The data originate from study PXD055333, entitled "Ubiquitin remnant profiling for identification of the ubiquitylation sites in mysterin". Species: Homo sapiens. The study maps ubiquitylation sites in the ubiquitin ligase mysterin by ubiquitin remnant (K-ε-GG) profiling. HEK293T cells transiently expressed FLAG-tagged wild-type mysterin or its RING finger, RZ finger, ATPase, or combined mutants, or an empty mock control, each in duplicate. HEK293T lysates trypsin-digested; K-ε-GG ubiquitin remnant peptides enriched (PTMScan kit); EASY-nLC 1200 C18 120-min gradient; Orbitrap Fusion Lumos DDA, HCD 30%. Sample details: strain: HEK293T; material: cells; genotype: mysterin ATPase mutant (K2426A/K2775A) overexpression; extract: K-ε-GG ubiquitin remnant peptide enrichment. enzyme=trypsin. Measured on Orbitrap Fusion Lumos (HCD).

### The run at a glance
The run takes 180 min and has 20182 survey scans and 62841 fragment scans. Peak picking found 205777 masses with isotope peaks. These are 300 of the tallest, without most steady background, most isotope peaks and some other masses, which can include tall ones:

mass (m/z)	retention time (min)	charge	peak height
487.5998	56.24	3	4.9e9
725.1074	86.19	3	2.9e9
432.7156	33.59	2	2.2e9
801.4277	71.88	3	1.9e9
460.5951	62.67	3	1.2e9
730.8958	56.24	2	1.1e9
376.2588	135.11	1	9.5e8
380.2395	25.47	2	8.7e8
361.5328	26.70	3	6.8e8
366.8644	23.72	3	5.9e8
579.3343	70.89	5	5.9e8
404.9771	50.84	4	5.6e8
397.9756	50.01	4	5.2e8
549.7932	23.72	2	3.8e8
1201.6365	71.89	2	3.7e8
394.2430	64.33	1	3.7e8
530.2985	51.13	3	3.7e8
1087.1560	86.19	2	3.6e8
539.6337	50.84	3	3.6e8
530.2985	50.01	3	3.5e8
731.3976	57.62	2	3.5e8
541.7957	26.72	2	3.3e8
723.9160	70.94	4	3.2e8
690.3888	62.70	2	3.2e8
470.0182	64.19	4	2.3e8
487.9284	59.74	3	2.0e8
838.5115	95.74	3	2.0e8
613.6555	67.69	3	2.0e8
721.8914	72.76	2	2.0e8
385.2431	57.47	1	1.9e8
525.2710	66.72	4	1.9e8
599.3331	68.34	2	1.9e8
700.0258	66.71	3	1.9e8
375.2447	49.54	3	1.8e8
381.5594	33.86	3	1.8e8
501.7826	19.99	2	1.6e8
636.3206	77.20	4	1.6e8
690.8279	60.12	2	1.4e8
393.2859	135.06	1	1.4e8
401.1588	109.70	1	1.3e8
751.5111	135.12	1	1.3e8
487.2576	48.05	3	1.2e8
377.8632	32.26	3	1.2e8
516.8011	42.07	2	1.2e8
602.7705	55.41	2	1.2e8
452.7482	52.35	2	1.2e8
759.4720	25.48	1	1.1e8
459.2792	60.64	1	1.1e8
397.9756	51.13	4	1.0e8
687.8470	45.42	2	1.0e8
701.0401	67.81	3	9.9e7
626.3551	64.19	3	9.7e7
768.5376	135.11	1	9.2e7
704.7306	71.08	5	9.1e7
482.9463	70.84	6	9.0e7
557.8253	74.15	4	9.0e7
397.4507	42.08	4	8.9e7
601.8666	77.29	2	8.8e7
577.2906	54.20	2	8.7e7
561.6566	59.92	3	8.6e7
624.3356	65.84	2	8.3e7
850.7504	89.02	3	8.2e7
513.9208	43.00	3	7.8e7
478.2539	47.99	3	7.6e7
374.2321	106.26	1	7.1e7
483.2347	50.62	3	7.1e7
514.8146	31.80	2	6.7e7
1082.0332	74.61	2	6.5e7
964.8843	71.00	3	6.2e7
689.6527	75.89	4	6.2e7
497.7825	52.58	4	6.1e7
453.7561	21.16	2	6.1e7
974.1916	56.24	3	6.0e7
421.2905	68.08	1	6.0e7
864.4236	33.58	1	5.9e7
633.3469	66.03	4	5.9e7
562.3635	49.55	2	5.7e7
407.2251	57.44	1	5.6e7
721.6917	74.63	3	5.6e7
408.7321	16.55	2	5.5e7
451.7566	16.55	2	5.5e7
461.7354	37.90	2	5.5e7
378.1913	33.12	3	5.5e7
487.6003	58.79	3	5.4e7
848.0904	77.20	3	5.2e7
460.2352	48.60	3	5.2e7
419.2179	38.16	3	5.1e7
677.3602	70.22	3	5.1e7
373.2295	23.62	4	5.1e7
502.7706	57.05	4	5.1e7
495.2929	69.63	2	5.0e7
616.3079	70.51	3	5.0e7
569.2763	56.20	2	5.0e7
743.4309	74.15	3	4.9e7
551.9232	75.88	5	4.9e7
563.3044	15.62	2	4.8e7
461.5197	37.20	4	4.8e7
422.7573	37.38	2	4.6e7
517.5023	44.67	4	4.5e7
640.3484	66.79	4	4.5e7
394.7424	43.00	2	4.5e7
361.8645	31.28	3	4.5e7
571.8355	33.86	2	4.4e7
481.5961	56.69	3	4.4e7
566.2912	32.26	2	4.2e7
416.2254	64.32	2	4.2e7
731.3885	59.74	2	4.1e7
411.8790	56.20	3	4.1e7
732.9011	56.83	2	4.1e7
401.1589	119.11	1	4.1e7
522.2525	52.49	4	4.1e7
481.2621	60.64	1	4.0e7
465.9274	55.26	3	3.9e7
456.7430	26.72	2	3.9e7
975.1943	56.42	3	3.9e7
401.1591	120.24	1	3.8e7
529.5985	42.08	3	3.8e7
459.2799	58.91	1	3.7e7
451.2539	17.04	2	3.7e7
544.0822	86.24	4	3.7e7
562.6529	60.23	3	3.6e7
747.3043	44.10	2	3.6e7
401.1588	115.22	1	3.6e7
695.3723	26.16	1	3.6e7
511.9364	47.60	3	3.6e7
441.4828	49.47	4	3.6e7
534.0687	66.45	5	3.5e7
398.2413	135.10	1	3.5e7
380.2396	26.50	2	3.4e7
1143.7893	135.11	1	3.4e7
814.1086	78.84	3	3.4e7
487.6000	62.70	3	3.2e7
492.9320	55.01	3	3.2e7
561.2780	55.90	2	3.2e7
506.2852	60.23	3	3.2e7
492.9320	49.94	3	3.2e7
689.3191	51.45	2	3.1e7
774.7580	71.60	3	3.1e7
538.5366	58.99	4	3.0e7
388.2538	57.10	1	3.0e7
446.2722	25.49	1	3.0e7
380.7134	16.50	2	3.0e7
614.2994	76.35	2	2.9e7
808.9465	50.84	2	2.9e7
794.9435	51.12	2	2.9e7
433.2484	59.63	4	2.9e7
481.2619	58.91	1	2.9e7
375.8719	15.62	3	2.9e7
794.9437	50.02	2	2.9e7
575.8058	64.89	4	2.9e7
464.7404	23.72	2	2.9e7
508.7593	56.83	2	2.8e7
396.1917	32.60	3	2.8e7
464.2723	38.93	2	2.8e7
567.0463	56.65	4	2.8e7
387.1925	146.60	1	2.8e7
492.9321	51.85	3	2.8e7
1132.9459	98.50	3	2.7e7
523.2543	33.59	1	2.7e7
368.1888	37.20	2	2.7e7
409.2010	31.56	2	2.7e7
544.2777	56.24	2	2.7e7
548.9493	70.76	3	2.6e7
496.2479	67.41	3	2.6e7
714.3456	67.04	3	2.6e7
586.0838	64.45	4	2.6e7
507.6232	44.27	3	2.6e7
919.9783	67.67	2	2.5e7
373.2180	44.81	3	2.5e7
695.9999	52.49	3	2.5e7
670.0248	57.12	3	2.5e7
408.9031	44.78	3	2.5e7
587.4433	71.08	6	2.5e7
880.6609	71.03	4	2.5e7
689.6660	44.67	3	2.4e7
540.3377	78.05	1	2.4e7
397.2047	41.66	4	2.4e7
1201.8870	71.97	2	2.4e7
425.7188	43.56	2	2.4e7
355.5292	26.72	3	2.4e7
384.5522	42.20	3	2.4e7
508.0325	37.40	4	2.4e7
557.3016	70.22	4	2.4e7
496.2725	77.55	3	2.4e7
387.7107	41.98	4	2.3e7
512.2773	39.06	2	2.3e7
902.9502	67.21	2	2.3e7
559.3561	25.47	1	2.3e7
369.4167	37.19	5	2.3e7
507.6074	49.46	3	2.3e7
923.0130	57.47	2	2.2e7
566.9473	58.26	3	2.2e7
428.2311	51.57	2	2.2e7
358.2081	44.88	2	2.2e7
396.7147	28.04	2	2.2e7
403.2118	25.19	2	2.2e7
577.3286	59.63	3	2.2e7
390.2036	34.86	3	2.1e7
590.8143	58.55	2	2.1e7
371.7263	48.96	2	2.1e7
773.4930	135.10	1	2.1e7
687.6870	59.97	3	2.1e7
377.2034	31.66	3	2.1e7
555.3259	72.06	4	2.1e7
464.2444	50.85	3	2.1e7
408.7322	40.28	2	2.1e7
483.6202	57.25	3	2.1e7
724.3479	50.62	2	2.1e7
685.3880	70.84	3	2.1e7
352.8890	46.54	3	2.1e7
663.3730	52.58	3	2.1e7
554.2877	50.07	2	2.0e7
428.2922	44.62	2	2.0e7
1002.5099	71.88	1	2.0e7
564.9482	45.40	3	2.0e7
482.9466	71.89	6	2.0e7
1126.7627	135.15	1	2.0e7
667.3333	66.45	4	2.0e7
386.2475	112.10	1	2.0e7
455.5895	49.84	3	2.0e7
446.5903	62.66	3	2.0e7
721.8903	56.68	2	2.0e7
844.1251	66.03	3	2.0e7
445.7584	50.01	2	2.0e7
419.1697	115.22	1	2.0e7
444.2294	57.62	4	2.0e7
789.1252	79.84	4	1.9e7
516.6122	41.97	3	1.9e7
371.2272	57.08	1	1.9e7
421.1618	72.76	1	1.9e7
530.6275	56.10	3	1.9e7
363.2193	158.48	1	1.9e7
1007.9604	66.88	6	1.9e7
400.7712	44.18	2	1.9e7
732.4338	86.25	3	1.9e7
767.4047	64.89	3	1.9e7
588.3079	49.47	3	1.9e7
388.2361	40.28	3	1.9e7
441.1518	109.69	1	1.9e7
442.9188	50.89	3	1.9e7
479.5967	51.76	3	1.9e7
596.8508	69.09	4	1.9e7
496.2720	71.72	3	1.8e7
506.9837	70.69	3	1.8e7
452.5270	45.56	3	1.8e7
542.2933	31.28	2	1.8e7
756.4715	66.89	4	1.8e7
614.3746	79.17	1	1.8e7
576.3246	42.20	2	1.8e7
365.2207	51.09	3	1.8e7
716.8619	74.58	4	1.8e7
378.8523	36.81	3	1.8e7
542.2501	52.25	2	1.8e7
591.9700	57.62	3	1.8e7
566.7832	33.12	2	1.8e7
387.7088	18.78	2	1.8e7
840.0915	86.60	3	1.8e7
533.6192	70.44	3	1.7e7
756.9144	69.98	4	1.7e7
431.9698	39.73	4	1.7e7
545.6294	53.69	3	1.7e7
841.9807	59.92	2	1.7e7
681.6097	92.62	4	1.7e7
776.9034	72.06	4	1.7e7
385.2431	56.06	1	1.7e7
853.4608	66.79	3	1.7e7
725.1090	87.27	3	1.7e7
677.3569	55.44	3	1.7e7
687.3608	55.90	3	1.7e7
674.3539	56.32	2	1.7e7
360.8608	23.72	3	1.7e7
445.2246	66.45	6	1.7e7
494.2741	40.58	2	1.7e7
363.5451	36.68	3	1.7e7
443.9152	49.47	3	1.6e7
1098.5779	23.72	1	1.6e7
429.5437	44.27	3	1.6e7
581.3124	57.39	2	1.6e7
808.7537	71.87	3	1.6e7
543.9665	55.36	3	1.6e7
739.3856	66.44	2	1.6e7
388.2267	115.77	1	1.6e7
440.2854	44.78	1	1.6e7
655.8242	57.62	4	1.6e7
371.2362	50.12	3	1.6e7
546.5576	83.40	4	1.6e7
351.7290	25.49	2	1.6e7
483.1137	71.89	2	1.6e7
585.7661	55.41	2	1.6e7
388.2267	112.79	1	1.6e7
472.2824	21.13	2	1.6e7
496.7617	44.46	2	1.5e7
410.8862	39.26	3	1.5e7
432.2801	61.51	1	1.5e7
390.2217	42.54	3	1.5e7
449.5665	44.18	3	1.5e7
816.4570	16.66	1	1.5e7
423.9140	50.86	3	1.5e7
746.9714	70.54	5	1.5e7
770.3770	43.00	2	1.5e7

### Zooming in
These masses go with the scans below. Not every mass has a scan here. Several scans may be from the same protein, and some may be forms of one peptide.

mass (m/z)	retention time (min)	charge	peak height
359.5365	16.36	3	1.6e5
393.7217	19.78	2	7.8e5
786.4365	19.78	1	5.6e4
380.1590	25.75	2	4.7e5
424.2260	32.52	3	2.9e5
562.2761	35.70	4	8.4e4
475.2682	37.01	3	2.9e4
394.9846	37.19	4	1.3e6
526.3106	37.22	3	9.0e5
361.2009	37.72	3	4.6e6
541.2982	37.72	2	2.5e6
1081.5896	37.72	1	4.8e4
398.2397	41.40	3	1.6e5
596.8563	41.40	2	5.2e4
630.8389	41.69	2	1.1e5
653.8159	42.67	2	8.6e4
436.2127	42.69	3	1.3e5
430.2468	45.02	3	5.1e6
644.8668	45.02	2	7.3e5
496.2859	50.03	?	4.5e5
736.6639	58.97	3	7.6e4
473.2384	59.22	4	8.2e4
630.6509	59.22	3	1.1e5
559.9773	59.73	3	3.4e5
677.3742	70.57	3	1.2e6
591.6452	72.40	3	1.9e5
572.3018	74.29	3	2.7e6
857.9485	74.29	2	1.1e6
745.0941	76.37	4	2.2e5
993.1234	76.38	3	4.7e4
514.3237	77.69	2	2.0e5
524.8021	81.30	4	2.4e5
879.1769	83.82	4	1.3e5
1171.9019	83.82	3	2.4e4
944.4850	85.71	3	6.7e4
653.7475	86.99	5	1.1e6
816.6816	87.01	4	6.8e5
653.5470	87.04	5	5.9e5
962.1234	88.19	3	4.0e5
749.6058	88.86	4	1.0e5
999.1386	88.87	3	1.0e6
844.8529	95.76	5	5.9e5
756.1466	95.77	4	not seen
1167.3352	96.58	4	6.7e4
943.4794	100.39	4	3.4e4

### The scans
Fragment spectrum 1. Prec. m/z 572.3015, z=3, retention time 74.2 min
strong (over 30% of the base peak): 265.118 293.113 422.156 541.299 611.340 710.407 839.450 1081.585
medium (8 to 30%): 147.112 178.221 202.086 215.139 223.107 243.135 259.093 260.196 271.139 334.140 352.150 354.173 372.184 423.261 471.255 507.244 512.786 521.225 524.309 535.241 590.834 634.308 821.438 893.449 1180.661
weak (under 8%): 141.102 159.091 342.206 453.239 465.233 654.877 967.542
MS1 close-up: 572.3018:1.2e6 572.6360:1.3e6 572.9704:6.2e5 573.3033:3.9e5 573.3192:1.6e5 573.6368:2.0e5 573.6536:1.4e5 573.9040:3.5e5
Candidate: YEEIVK[GG]EVSTYIK - confident, 99%
Protein: Elongation factor 1-alpha 1 (EEF1A1, P68104) (or a close relative)
Explained peaks: 147.112 -> y1+ | 215.139 -> int EI-CO | 243.135 -> int EI | 259.093 -> int EE | 260.196 -> y2+ | 265.118 -> a2+ | 293.113 -> b2+ | 334.140 -> int STY-H2O | 352.150 -> int STY | 422.156 -> b3+ | 423.261 -> y3+ | 465.233 -> int STYI | 471.255 -> int VK[GG]E | 507.244 -> a4+ | 524.309 -> y4+ | 535.241 -> b4+ | 541.299 -> y8++ | 590.834 -> y9++ | 611.340 -> y5+ | 634.308 -> b5+ | 710.407 -> y6+ | 821.438 -> y7-H2O+ | 839.450 -> y7+ | 1081.585 -> y8+ | 1180.661 -> y9+

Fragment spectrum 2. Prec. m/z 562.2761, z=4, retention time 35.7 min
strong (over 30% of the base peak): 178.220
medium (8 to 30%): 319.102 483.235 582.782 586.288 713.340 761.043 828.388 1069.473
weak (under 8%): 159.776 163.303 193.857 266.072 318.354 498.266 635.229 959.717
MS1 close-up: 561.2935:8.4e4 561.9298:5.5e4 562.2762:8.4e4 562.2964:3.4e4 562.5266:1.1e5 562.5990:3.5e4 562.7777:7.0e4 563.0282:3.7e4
Candidate: HAQTFGAK[GG]QPTHQGGPAQDR - possible, 60%; alternatively other - possible, 40%
Protein: Superkiller complex protein 2 (SKIC2, Q15477), if the peptide is right
Explained peaks: 483.235 -> y9++ | 586.288 -> y5+ | 713.340 -> b7+ | 828.388 -> y8+

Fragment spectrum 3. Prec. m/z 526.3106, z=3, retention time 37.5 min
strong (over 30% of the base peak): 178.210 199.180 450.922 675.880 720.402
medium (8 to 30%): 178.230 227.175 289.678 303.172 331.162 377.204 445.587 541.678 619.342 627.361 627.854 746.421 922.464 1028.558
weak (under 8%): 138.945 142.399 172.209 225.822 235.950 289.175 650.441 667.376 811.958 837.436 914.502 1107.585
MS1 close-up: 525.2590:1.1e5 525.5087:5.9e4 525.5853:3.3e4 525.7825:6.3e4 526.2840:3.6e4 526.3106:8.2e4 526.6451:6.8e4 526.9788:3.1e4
Candidate: LLPPKNPATK[GG]QQK - likely, 80%; alternatively LLPPKNPATKQQK[GG] - unlikely, 10%
Protein: Copine-3 (CPNE3, O75131)
Explained peaks under the best match: 199.180 -> a2+ | 227.175 -> b2+ | 450.922 -> y11+++ | 627.361 -> y10++ | 667.376 -> y11-NH3++ | 675.880 -> y11++ | 746.421 -> y5+ | 914.502 -> y7+ | 1028.558 -> y8+

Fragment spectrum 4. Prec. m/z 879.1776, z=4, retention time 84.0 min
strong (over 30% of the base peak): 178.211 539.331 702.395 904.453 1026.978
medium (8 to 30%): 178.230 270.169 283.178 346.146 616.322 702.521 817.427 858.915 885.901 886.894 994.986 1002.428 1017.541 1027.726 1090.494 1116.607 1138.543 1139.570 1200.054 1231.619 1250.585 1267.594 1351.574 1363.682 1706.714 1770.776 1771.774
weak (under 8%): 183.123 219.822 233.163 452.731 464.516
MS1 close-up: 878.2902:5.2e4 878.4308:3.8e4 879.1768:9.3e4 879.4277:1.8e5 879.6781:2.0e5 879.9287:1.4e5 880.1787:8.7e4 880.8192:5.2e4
Candidate: FLK[GG]SGDAAIVDMVPGKPM[Oxidation]C[Carbamidomethyl]VESFSDYPPLGR - probable, 90%
Protein: Elongation factor 1-alpha 1 (EEF1A1, P68104) (or a close relative)
Explained peaks: 233.163 -> a2+ | 270.169 -> y5++ | 283.178 -> int PGK | 346.146 -> int VDM | 452.731 -> b8++ | 539.331 -> y5+ | 616.322 -> b11++ | 702.395 -> y6+ | 817.427 -> y7+ | 885.901 -> y15++ | 904.453 -> b8+ | 994.986 -> y18-CH4SO++ | 1017.541 -> b9+ | 1026.978 -> y18++ | 1116.607 -> b10+ | 1138.543 -> y10+ | 1231.619 -> b11+ | 1250.585 -> y11-NH3+ | 1267.594 -> y11+ | 1770.776 -> y15+ | 1771.774 -> y15+ iso1

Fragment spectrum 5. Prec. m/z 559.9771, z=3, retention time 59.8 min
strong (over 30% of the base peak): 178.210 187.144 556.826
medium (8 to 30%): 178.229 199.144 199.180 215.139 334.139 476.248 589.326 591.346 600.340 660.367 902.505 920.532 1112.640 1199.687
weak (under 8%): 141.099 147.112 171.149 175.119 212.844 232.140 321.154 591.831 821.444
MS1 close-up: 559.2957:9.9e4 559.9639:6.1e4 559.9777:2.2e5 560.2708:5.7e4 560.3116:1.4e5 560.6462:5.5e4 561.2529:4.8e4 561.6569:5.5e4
Candidate: TIYTSPIK[GG]ALSNQK - confident, 99%
Protein: Superkiller complex protein 2 (SKIC2, Q15477)
Explained peaks: 147.112 -> y1+ | 187.144 -> a2+ | 215.139 -> b2+ | 476.248 -> y4+ | 556.826 -> y9++ | 589.326 -> y5+ | 591.831 -> y10-NH3++ | 600.340 -> y10++ | 660.367 -> y6+ | 902.505 -> y7+ | 1112.640 -> y9+

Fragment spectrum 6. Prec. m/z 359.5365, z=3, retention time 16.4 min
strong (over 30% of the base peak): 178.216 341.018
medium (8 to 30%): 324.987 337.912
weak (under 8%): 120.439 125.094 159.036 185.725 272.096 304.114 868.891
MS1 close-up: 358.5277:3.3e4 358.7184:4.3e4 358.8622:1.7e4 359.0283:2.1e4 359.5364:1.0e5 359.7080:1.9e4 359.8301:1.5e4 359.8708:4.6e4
Candidate: unassigned

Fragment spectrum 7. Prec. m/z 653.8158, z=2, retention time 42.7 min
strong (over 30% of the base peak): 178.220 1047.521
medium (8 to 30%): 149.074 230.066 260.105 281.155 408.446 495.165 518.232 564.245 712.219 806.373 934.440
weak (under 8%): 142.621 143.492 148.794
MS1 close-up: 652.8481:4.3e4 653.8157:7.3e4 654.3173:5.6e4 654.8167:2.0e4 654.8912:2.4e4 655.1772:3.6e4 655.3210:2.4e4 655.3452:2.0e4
Candidate: MQIQK[GG]EMER - confident, 99%
Protein: Superkiller complex protein 2 (SKIC2, Q15477)
Explained peaks: 260.105 -> b2+ | 564.245 -> y4+ | 806.373 -> y5+ | 934.440 -> y6+ | 1047.521 -> y7+

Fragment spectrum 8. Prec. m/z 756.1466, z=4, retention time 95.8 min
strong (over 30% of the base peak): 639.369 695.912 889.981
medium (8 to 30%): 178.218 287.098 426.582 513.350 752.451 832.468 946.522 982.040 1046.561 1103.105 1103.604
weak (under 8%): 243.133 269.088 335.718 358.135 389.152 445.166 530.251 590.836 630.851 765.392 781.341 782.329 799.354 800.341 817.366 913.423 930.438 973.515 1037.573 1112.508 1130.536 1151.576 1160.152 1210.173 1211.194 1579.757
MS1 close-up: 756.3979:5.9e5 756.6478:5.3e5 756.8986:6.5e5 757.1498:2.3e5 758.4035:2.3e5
Candidate: DGNASGTTLLEALDC[Carbamidomethyl]ILPPTRPTDKPLR - confident, 99%
Protein: Elongation factor 1-alpha 1 (EEF1A1, P68104) (or a close relative)
Explained peaks: 243.133 -> int LE | 269.088 -> b3-H2O+ | 287.098 -> b3+ | 358.135 -> b4+ | 426.582 -> y11+++ | 445.166 -> b5+ | 513.350 -> y4+ | 590.836 -> y10++ | 630.851 -> y11-NH3++ | 639.369 -> y11++ | 695.912 -> y12++ | 752.451 -> y13++ | 799.354 -> b9-H2O+ | 800.341 -> b9-NH3+ | 817.366 -> b9+ | 832.468 -> y14++ | 889.981 -> y15++ | 913.423 -> b10-NH3+ | 946.522 -> y16++ | 982.040 -> y17++ | 1046.561 -> y18++ | 1103.105 -> y19++ | 1103.604 -> y19++ iso1 | 1130.536 -> b12+ | 1210.173 -> y21++

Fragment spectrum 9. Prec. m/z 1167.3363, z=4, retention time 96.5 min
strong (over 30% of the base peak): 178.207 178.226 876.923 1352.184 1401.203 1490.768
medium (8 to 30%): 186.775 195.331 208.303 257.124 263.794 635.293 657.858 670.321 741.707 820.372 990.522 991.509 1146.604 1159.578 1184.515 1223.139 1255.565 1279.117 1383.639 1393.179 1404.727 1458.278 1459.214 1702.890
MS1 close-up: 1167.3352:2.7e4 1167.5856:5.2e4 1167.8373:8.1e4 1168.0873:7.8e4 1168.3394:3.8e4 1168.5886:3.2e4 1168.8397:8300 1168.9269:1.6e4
Candidate: ANSHFIEEQQAQQQLIVEQQDEQLELVSGSIGVLK[GG]NMSQR - probable, 90%
Protein: Syntaxin-6 (STX6, O43752)
Explained peaks: 257.124 -> int QQ | 635.293 -> y5+ | 670.321 -> b6+ | 820.372 -> b14++ | 876.923 -> b15++ | 990.522 -> y7+ | 1146.604 -> y9+ | 1184.515 -> b10+ | 1223.139 -> y21++ | 1255.565 -> b11+ | 1383.639 -> b12+ | 1401.203 -> y24++ | 1490.768 -> y13+

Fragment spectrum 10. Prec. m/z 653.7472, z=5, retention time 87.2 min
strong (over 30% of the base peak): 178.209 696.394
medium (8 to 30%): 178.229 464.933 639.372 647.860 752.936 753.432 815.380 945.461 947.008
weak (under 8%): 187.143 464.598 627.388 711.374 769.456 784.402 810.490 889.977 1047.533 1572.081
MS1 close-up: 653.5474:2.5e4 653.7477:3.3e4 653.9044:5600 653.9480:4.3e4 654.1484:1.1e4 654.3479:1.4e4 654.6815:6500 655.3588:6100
Candidate: KDGNASGTTLLEALDC[Carbamidomethyl]ILPPTRPTDK[GG]PLR as its M+1 isotope - possible, 60%; alternatively other - possible, 40%
Protein: Elongation factor 1-alpha 1 (EEF1A1, P68104) (or a close relative), if the peptide is right
Explained peaks: 464.598 -> y11+++ | 464.933 -> y11+++ iso1 | 627.388 -> y4+ | 647.860 -> y10++ | 696.394 -> y11++ | 752.936 -> y12++ | 753.432 -> y12++ iso1 | 815.380 -> b16-NH3++ | 945.461 -> b10+ | 947.008 -> y15++

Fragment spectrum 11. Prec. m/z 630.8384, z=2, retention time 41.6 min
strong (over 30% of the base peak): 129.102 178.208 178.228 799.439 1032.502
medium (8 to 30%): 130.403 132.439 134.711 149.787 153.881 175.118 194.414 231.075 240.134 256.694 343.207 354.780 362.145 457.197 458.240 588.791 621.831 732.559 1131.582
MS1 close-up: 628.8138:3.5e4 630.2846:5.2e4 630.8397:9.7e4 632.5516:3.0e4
Candidate: unidentified

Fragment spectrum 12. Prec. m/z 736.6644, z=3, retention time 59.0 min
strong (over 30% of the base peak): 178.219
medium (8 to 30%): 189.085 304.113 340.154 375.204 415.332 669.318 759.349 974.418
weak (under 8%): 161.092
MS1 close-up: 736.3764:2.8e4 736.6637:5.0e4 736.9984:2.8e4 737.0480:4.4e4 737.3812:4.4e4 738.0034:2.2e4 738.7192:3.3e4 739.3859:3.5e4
Candidate: TSDVTSTK[GG]GNEFEDYC[Carbamidomethyl]LK - possible, 60%; alternatively other - possible, 40%
Protein: Probable ATP-dependent RNA helicase DDX6 (DDX6, P26196), if the peptide is right
Explained peaks: 161.092 -> a2+ | 189.085 -> b2+ | 304.113 -> b3+ | 974.418 -> y7+

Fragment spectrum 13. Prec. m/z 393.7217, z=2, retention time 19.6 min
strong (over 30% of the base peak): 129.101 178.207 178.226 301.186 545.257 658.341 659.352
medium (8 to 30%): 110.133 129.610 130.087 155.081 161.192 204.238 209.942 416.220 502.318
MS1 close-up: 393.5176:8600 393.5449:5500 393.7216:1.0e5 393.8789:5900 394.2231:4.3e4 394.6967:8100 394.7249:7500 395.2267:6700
Candidate: KLEDGPK - confident, 99%
Protein: Elongation factor 1-alpha 1 (EEF1A1, P68104) (or a close relative)
Explained peaks: 129.101 -> y1-H2O+ | 130.087 -> y1-NH3+ | 155.081 -> int GP | 301.186 -> y3+ | 416.220 -> y4+ | 545.257 -> y5+ | 658.341 -> y6+

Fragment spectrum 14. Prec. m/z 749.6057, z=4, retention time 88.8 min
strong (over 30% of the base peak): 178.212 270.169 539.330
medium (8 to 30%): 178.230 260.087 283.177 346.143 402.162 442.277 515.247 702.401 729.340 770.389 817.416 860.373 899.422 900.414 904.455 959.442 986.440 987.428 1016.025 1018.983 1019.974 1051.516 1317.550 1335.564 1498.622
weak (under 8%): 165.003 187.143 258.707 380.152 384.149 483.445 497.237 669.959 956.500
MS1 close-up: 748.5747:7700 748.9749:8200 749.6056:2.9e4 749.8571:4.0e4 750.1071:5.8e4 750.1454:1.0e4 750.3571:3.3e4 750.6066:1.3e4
Relative to scan 4, the neutral mass is about 518.29 Da lighter. The peaks in common include scan 4's y5+, y5++, y6+ and y7+.
Candidate: SGDAAIVDMVPGKPMC[Carbamidomethyl]VESFSDYPPLGR - probable, 90%
Protein: Elongation factor 1-alpha 1 (EEF1A1, P68104) (or a close relative)
Explained peaks: 260.087 -> b3+ | 270.169 -> y5++ | 283.177 -> int PGK | 346.143 -> int VDM | 384.149 -> b5-H2O+ | 402.162 -> b5+ | 442.277 -> y4+ | 497.237 -> b6-H2O+ | 515.247 -> b6+ | 539.330 -> y5+ | 702.401 -> y6+ | 729.340 -> b8+ | 817.416 -> y7+ | 860.373 -> b9+ | 904.455 -> y8+ | 959.442 -> b10+ | 1018.983 -> y18++ | 1051.516 -> y9+

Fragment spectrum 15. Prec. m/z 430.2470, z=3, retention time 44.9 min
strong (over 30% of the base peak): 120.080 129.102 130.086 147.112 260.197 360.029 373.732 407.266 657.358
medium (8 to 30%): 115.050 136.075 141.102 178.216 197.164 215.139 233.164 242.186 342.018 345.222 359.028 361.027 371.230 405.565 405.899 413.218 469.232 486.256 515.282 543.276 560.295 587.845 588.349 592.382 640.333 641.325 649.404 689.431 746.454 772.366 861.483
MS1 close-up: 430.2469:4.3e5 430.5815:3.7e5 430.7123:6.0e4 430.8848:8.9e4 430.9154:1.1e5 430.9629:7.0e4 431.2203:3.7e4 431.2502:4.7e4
Candidate: KLEDGPK[GG]FLK - confident, 99%
Protein: Elongation factor 1-alpha 1 (EEF1A1, P68104) (or a close relative)
Explained peaks: 120.080 -> F immonium | 129.102 -> y1-H2O+ | 130.086 -> y1-NH3+ | 147.112 -> y1+ | 242.186 -> b2+ | 260.197 -> y2+ | 371.230 -> b3+ | 373.732 -> y5++ | 407.266 -> y3+ | 469.232 -> b4-NH3+ | 486.256 -> b4+ | 515.282 -> a5+ | 543.276 -> b5+ | 640.333 -> b6+ | 649.404 -> y4+ | 746.454 -> y5+

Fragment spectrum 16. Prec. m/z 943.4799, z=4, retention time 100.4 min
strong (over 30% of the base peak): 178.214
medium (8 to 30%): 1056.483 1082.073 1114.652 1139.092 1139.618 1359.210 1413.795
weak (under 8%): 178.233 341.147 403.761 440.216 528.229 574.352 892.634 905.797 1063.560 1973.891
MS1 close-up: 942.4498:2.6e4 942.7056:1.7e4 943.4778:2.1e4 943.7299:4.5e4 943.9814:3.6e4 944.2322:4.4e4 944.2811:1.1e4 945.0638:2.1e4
Candidate: KEPVGDDESVPENVLSFDDLTADALANLK[GG]VSQIK - possible, 60%; alternatively other - possible, 40%
Protein: Serine--tRNA ligase, cytoplasmic (SARS1, P49591), if the peptide is right
Explained peaks: 574.352 -> y5+ | 905.797 -> y24+++ | 1056.483 -> b10+ | 1082.073 -> y19++ | 1114.652 -> y9+ | 1413.795 -> y12+

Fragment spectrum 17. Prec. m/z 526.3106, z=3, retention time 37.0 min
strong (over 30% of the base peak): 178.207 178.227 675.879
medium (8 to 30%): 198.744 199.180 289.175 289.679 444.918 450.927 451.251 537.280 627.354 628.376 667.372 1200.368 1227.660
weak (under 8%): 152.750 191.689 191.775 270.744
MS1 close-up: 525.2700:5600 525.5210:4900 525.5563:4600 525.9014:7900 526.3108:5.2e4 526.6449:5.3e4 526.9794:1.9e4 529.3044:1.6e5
Candidate: LLPPKNPATK[GG]QQK - unlikely, 25%; alternatively LLPPK[GG]NPATKQQK - unlikely, 25%; alternatively LLPPKNPATKQQK[GG] - unlikely, 10%; alternatively other - possible, 40%
Protein: Copine-3 (CPNE3, O75131), if the peptide is right
Explained peaks under the best match: 199.180 -> a2+ | 627.354 -> y10++ | 667.372 -> y11-NH3++ | 675.879 -> y11++

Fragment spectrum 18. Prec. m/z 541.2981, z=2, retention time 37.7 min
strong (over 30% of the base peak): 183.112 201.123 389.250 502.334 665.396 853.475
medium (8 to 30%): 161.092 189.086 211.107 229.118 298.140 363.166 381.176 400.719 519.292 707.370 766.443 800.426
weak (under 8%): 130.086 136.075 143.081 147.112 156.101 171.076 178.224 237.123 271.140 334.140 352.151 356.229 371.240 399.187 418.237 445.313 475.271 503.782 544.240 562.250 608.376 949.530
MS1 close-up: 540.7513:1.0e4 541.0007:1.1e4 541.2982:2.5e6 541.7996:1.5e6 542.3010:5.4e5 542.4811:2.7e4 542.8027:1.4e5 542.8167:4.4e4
Candidate: EVSTYIK[GG]K - confident, 98%
Protein: Elongation factor 1-alpha 1 (EEF1A1, P68104) (or a close relative)
Explained peaks: 130.086 -> y1-NH3+ | 136.075 -> Y immonium | 147.112 -> y1+ | 161.092 -> int ST-CO | 171.076 -> int ST-H2O | 189.086 -> int ST | 201.123 -> a2+ | 211.107 -> b2-H2O+ | 229.118 -> b2+ | 298.140 -> b3-H2O+ | 334.140 -> int STY-H2O | 352.151 -> int STY | 356.229 -> int IK[GG] | 371.240 -> y2-H2O+ | 389.250 -> y2+ | 399.187 -> b4-H2O+ | 418.237 -> y6-H2O++ | 502.334 -> y3+ | 519.292 -> int YIK[GG] | 562.250 -> b5-H2O+ | 665.396 -> y4+ | 766.443 -> y5+ | 853.475 -> y6+

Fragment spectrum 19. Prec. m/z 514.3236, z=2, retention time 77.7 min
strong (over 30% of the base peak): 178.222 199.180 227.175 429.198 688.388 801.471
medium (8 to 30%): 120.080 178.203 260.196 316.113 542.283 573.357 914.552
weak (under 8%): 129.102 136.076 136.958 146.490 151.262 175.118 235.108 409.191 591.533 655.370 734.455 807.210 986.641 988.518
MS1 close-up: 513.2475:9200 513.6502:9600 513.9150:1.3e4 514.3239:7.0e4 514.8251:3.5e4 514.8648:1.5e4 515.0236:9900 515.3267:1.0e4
Candidate: LLIDEAILK - confident, 99%
Protein: Serine--tRNA ligase, cytoplasmic (SARS1, P49591)
Explained peaks: 129.102 -> y1-H2O+ | 199.180 -> a2+ | 227.175 -> b2+ | 260.196 -> y2+ | 316.113 -> int DEA | 429.198 -> int IDEA | 573.357 -> y5+ | 655.370 -> b6+ | 688.388 -> y6+ | 801.471 -> y7+ | 914.552 -> y8+

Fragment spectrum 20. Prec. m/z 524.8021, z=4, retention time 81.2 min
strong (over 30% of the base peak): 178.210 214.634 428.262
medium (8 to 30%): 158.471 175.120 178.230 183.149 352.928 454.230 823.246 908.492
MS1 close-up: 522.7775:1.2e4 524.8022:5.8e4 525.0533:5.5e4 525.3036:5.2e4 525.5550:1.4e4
Candidate: LPLQDVYK[GG]IGGIGTVPVGR - possible, 60%; alternatively other - possible, 40%
Protein: Elongation factor 1-alpha 1 (EEF1A1, P68104) (or a close relative), if the peptide is right
Explained peaks: 175.120 -> y1+ | 183.149 -> a2+ | 214.634 -> y4++ | 428.262 -> y4+ | 454.230 -> int PLQD

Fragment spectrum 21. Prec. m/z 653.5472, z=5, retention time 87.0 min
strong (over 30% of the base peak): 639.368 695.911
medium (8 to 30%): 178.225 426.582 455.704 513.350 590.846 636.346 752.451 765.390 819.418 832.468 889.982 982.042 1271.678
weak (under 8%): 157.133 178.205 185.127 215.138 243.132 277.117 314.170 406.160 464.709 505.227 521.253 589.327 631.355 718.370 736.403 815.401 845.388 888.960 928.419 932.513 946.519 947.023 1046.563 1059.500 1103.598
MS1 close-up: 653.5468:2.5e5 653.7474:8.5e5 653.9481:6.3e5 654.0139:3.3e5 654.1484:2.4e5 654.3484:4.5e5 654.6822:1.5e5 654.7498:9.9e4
Relative to scan 8, this peptide measures about 242.14 Da heavier. Shared peaks include that scan's y11+++, y12++, y13++, y14++, y15++, y16++, y17++ and y18++. Shifted by that mass: scan 8's b9+ to 1059.500 (b10+ here).
Candidate: K[GG]DGNASGTTLLEALDC[Carbamidomethyl]ILPPTRPTDKPLR - probable, 90%
Protein: Elongation factor 1-alpha 1 (EEF1A1, P68104) (or a close relative)
Explained peaks: 157.133 -> int AL-CO | 185.127 -> int AL | 215.138 -> int TL | 243.132 -> int LE | 314.170 -> int LEA | 426.582 -> y11+++ | 464.709 -> b9-H2O++ | 513.350 -> y4+ | 521.253 -> b10-H2O++ | 590.846 -> y10++ | 631.355 -> y16+++ | 639.368 -> y11++ | 695.911 -> y12++ | 752.451 -> y13++ | 832.468 -> y14++ | 889.982 -> y15++ | 946.519 -> y16++ | 947.023 -> y16++ iso1 | 982.042 -> y17++ | 1046.563 -> y18++ | 1059.500 -> b10+

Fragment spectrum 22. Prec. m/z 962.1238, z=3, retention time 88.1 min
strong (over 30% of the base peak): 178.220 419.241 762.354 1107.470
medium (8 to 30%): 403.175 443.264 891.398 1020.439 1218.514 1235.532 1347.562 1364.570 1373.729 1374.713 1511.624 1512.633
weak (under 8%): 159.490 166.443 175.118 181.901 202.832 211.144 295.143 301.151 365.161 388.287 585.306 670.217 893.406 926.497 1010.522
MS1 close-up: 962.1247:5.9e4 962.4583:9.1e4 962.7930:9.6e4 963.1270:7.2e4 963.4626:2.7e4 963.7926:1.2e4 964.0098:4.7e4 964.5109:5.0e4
Candidate: SLK[GG]C[Carbamidomethyl]PLLTAQFFEQSEEGGNDPFR - probable, 90%
Protein: Glomulin (GLMN, Q92990)
Explained peaks: 175.118 -> y1+ | 211.144 -> int PL | 295.143 -> int FF | 301.151 -> int TAQ | 403.175 -> int K[GG]C[Carbamidomethyl] | 419.241 -> y3+ | 443.264 -> b3+ | 762.354 -> y7+ | 891.398 -> y8+ | 1020.439 -> y9+ | 1107.470 -> y10+ | 1218.514 -> y11-NH3+ | 1235.532 -> y11+ | 1364.570 -> y12+ | 1373.729 -> b11+ | 1511.624 -> y13+ | 1512.633 -> y13+ iso1

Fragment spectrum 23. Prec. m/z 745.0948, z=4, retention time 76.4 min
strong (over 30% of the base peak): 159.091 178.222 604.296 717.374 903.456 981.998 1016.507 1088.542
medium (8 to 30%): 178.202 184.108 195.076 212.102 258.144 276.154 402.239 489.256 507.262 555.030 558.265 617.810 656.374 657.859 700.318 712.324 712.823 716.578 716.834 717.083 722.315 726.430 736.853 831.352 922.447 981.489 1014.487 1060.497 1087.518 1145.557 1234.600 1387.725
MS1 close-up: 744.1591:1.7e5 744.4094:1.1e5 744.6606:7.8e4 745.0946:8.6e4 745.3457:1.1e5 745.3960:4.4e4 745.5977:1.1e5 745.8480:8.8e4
Candidate: NPGNQAAYEHFETMK[GG]NQWIDNVEK - probable, 90%
Protein: Vinculin (VCL, P18206)
Explained peaks: 159.091 -> W immonium | 184.108 -> a2+ | 195.076 -> b2-NH3+ | 212.102 -> b2+ | 258.144 -> y2-H2O+ | 276.154 -> y2+ | 507.262 -> y8-H2O++ | 604.296 -> y5+ | 716.578 -> y23++++ | 716.834 -> y23++++ iso1 | 717.083 -> y23++++ iso2 | 717.374 -> y6+ | 903.456 -> y7+ | 1014.487 -> y8-NH3+ | 1145.557 -> y9+

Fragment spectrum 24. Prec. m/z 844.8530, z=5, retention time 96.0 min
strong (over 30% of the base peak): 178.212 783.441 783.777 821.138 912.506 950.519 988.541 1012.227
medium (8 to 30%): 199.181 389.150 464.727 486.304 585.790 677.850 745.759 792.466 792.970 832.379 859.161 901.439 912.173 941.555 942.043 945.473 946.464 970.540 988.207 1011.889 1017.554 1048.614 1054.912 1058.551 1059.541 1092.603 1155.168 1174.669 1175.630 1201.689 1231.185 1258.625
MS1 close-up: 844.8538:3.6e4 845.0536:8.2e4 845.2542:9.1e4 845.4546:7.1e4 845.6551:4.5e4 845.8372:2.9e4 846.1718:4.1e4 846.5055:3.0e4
Candidate: KDGNASGTTLLEALDC[Carbamidomethyl]ILPPTRPTDKPLRLPLQDVYK[GG] - possible, 45%; alternatively KDGNASGTTLLEALDC[Carbamidomethyl]ILPPTRPTDK[GG]PLRLPLQDVYK - possible, 45%
Protein: Elongation factor 1-alpha 1 (EEF1A1, P68104) (or a close relative)
Explained peaks under the best match: 389.150 -> int LDC[Carbamidomethyl] | 464.727 -> b10-NH3++ | 585.790 -> b12-NH3++ | 677.850 -> b14-NH3++ | 783.441 -> y19+++ | 783.777 -> y19+++ iso1 | 792.466 -> y12++ | 792.970 -> y12++ iso1 | 821.138 -> y20+++ | 832.379 -> b9+ | 912.173 -> y22+++ | 912.506 -> y22+++ iso1 | 945.473 -> b10+ | 950.519 -> y23+++ | 988.207 -> y24+++ | 988.541 -> y24+++ iso1 | 1011.889 -> y25+++ | 1012.227 -> y25+++ iso1 | 1054.912 -> y26+++ | 1058.551 -> b11+ | 1092.603 -> y27+++ | 1174.669 -> y19++ | 1231.185 -> y20++ | 1258.625 -> b13+

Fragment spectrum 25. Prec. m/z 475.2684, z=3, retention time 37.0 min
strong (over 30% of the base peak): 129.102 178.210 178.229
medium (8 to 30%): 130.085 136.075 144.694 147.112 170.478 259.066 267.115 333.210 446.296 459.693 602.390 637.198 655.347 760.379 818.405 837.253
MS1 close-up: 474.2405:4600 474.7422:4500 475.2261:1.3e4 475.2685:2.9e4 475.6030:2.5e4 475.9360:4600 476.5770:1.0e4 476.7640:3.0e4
Candidate: KSYK[GG]NSGVISVK - possible, 45%; alternatively K[GG]SYKNSGVISVK - possible, 45%
Protein: Copine-3 (CPNE3, O75131)
Explained peaks under the best match: 129.102 -> y1-H2O+ | 130.085 -> y1-NH3+ | 136.075 -> Y immonium | 147.112 -> y1+ | 333.210 -> y3+ | 446.296 -> y4+ | 602.390 -> y6+

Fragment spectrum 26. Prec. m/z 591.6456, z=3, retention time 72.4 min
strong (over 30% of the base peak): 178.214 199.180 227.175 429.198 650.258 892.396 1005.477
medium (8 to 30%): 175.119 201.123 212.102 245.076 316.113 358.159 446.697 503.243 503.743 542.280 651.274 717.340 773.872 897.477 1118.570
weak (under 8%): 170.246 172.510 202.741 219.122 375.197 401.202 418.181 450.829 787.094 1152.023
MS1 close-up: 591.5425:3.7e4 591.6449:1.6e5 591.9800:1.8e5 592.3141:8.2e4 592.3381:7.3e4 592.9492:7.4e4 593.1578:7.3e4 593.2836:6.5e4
Candidate: LLIDEAILK[GG]C[Carbamidomethyl]DAER - confident, 99%
Protein: Serine--tRNA ligase, cytoplasmic (SARS1, P49591)
Explained peaks: 175.119 -> y1+ | 199.180 -> a2+ | 227.175 -> b2+ | 245.076 -> int DE | 316.113 -> int DEA | 358.159 -> int IDE | 375.197 -> y3+ | 429.198 -> int IDEA | 446.697 -> y6++ | 503.243 -> y7++ | 503.743 -> y7++ iso1 | 650.258 -> y5+ | 717.340 -> y11++ | 773.872 -> y12++ | 892.396 -> y6+ | 1005.477 -> y7+ | 1118.570 -> y8+

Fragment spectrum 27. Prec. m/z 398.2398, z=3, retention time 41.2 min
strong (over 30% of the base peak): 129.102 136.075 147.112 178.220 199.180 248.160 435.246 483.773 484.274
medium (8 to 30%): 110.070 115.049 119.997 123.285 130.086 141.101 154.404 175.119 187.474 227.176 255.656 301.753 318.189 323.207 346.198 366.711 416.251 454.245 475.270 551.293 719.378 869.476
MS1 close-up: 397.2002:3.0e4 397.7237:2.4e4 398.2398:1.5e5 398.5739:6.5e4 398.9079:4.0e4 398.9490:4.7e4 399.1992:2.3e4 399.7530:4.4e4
Candidate: LLPPK[GG]NPATK - confident, 99%
Protein: Copine-3 (CPNE3, O75131)
Explained peaks: 129.102 -> y1-H2O+ | 130.086 -> y1-NH3+ | 147.112 -> y1+ | 199.180 -> a2+ | 227.176 -> b2+ | 248.160 -> y2+ | 323.207 -> b5-H2O++ | 416.251 -> y4+ | 435.246 -> y7++ | 454.245 -> int PK[GG]N | 483.773 -> y8++ | 484.274 -> y8++ iso1 | 551.293 -> int PPK[GG]N

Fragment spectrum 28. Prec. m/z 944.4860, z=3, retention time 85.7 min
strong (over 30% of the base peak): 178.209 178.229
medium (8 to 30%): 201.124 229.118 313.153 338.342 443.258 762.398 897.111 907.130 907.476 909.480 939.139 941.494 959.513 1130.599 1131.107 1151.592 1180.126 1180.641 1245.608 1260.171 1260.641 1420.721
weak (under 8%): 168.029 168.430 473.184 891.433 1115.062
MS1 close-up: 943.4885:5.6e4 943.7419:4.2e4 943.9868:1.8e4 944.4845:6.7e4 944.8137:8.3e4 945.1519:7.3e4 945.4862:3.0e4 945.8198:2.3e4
Candidate: [Acetyl]-AAQC[Carbamidomethyl]VTK[GG]VALNVSC[Carbamidomethyl]ANLLDKDIGSK - probable, 90%
Protein: Copine-3 (CPNE3, O75131)
Explained peaks: 313.153 -> b3+ | 473.184 -> b4+ | 762.398 -> y7+ | 909.480 -> y17++ | 1130.599 -> y20++ | 1131.107 -> y20++ iso1 | 1180.126 -> y21++ | 1180.641 -> b10-H2O+ | 1260.171 -> y22++ | 1420.721 -> y13+

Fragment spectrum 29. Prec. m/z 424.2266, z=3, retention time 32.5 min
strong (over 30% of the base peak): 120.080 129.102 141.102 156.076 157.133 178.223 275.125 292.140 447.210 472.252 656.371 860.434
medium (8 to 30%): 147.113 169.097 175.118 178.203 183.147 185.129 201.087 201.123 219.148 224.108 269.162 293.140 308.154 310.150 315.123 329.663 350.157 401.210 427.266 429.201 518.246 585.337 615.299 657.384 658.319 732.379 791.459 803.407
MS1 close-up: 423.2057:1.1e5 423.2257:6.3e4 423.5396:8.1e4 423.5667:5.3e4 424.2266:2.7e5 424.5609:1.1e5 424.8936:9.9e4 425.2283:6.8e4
Candidate: ALK[GG]ASAPAPGHH - confident, 99%
Protein: ATP synthase F(0) complex subunit j, mitochondrial (ATP5MJ, P56378)
Explained peaks: 156.076 -> y1+ | 157.133 -> a2+ | 185.129 -> b2+ | 224.108 -> y4++ | 275.125 -> y2-H2O+ | 292.140 -> int PGH | 293.140 -> y2+ | 308.154 -> y6++ | 350.157 -> y3+ | 427.266 -> b3+ | 429.201 -> y4-H2O+ | 447.210 -> y4+ | 472.252 -> int K[GG]ASA | 518.246 -> y5+ | 585.337 -> b5+ | 615.299 -> y6+ | 656.371 -> b6+

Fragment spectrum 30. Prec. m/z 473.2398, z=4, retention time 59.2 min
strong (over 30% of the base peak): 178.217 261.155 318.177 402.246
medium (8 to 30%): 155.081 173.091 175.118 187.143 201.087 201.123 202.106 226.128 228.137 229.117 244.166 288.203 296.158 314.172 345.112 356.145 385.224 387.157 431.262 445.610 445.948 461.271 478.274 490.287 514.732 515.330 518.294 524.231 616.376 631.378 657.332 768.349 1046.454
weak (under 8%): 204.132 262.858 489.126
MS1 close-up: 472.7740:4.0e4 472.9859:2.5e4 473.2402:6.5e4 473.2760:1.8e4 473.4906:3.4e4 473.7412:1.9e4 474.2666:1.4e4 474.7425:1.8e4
Candidate: ERK[GG]EMEELDTLNIR - confident, 99%
Protein: DDB1- and CUL4-associated factor 6 (DCAF6, Q58WW2)
Explained peaks: 175.118 -> y1+ | 288.203 -> y2+ | 385.224 -> y3-NH3+ | 402.246 -> y3+ | 514.732 -> b7-H2O++ | 515.330 -> y4+ | 616.376 -> y5+ | 657.332 -> b4+ | 1046.454 -> b7+

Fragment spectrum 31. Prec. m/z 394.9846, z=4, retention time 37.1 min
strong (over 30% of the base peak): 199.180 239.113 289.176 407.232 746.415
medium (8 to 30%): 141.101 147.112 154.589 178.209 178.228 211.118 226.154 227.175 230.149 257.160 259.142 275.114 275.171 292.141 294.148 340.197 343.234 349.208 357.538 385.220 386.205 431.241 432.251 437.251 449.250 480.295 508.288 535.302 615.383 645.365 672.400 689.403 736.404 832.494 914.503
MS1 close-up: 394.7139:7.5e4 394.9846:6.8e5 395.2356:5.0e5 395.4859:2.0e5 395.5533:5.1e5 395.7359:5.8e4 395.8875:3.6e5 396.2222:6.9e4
Candidate: LLPPKNPATK[GG]QQK - confident, 99%
Protein: Copine-3 (CPNE3, O75131)
Explained peaks: 147.112 -> y1+ | 199.180 -> a2+ | 227.175 -> b2+ | 257.160 -> y2-H2O+ | 275.171 -> y2+ | 340.197 -> int PKN | 385.220 -> y3-H2O+ | 386.205 -> y3-NH3+ | 437.251 -> int PPKN | 508.288 -> int PKNPA | 645.365 -> y4+ | 746.415 -> y5+ | 914.503 -> y7+

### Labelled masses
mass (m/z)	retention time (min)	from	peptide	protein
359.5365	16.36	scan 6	unknown	-
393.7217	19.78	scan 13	KLEDGPK	EEF1A1 (or a close relative)
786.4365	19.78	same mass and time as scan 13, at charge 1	KLEDGPK	EEF1A1 (or a close relative)
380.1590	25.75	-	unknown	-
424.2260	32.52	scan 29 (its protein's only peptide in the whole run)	ALK[GG]ASAPAPGHH	ATP5MJ (rests on one peptide)
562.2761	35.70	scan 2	HAQTFGAK[GG]QPTHQGGPAQDR (uncertain)	SKIC2, if the peptide is right
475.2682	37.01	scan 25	KSYK[GG]NSGVISVK (site uncertain)	CPNE3
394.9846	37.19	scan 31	LLPPKNPATK[GG]QQK	CPNE3
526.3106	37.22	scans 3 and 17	LLPPKNPATK[GG]QQK (site uncertain)	CPNE3
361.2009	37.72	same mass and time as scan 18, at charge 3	EVSTYIK[GG]K	EEF1A1 (or a close relative)
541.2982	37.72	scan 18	EVSTYIK[GG]K	EEF1A1 (or a close relative)
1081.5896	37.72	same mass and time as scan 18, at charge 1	EVSTYIK[GG]K	EEF1A1 (or a close relative)
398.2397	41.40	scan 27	LLPPK[GG]NPATK	CPNE3
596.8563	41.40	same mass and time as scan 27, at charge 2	LLPPK[GG]NPATK	CPNE3
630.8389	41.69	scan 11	unknown	-
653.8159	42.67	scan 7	MQIQK[GG]EMER	SKIC2
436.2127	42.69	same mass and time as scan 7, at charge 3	MQIQK[GG]EMER	SKIC2
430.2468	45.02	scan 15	KLEDGPK[GG]FLK	EEF1A1 (or a close relative)
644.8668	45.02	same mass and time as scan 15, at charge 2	KLEDGPK[GG]FLK	EEF1A1 (or a close relative)
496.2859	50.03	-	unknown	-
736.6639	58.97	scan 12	TSDVTSTK[GG]GNEFEDYC[Carbamidomethyl]LK (uncertain)	DDX6, if the peptide is right
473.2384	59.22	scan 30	ERK[GG]EMEELDTLNIR	DCAF6
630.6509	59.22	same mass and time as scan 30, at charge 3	ERK[GG]EMEELDTLNIR	DCAF6
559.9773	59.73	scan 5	TIYTSPIK[GG]ALSNQK	SKIC2
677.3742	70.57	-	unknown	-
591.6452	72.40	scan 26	LLIDEAILK[GG]C[Carbamidomethyl]DAER	SARS1
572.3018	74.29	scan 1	YEEIVK[GG]EVSTYIK	EEF1A1 (or a close relative)
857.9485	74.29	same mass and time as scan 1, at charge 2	YEEIVK[GG]EVSTYIK	EEF1A1 (or a close relative)
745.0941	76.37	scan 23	NPGNQAAYEHFETMK[GG]NQWIDNVEK	VCL
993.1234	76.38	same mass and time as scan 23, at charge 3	NPGNQAAYEHFETMK[GG]NQWIDNVEK	VCL
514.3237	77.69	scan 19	LLIDEAILK	SARS1
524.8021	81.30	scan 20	LPLQDVYK[GG]IGGIGTVPVGR (uncertain)	EEF1A1 (or a close relative), if the peptide is right
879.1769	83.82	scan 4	FLK[GG]SGDAAIVDMVPGKPM[Oxidation]C[Carbamidomethyl]VESFSDYPPLGR	EEF1A1 (or a close relative)
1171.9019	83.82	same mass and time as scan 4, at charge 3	FLK[GG]SGDAAIVDMVPGKPM[Oxidation]C[Carbamidomethyl]VESFSDYPPLGR	EEF1A1 (or a close relative)
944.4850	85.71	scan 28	[Acetyl]-AAQC[Carbamidomethyl]VTK[GG]VALNVSC[Carbamidomethyl]ANLLDKDIGSK	CPNE3
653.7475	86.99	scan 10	KDGNASGTTLLEALDC[Carbamidomethyl]ILPPTRPTDK[GG]PLR as its M+1 isotope (uncertain)	EEF1A1 (or a close relative), if the peptide is right
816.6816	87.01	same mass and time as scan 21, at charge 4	K[GG]DGNASGTTLLEALDC[Carbamidomethyl]ILPPTRPTDKPLR	EEF1A1 (or a close relative)
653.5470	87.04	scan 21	K[GG]DGNASGTTLLEALDC[Carbamidomethyl]ILPPTRPTDKPLR	EEF1A1 (or a close relative)
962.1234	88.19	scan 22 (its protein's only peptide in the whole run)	SLK[GG]C[Carbamidomethyl]PLLTAQFFEQSEEGGNDPFR	GLMN (rests on one peptide)
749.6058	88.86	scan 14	SGDAAIVDMVPGKPMC[Carbamidomethyl]VESFSDYPPLGR	EEF1A1 (or a close relative)
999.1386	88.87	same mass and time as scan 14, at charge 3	SGDAAIVDMVPGKPMC[Carbamidomethyl]VESFSDYPPLGR	EEF1A1 (or a close relative)
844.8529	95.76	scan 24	KDGNASGTTLLEALDC[Carbamidomethyl]ILPPTRPTDKPLRLPLQDVYK[GG] (site uncertain)	EEF1A1 (or a close relative)
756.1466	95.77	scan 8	DGNASGTTLLEALDC[Carbamidomethyl]ILPPTRPTDKPLR	EEF1A1 (or a close relative)
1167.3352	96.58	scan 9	ANSHFIEEQQAQQQLIVEQQDEQLELVSGSIGVLK[GG]NMSQR	STX6
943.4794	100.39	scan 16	KEPVGDDESVPENVLSFDDLTADALANLK[GG]VSQIK (uncertain)	SARS1, if the peptide is right

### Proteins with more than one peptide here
- Scans 1, 4, 8, 13, 14, 15, 18, 21 and 24: 9 peptides of Elongation factor 1-alpha 1 (EEF1A1, P68104). These scans cover residues 167-180, 219-255 and 386-423 of its 462 residues. Each could also come from a close relative. Scans 10 and 20 may belong here too.
- Scans 3, 25, 27, 28 and 31: 4 peptides of Copine-3 (CPNE3, O75131). These scans cover residues 2-26, 259-270 and 524-536 of its 537 residues. Scan 17 may belong here too.
- Scans 5 and 7: 2 peptides of Superkiller complex protein 2 (SKIC2, Q15477). These scans cover residues 356-369 and 1031-1039 of its 1246 residues. Scan 2 may belong here too.
- Scans 19 and 26: 2 peptides of Serine--tRNA ligase, cytoplasmic (SARS1, P49591). These scans cover residues 108-121 of its 514 residues. Scan 16 may belong here too.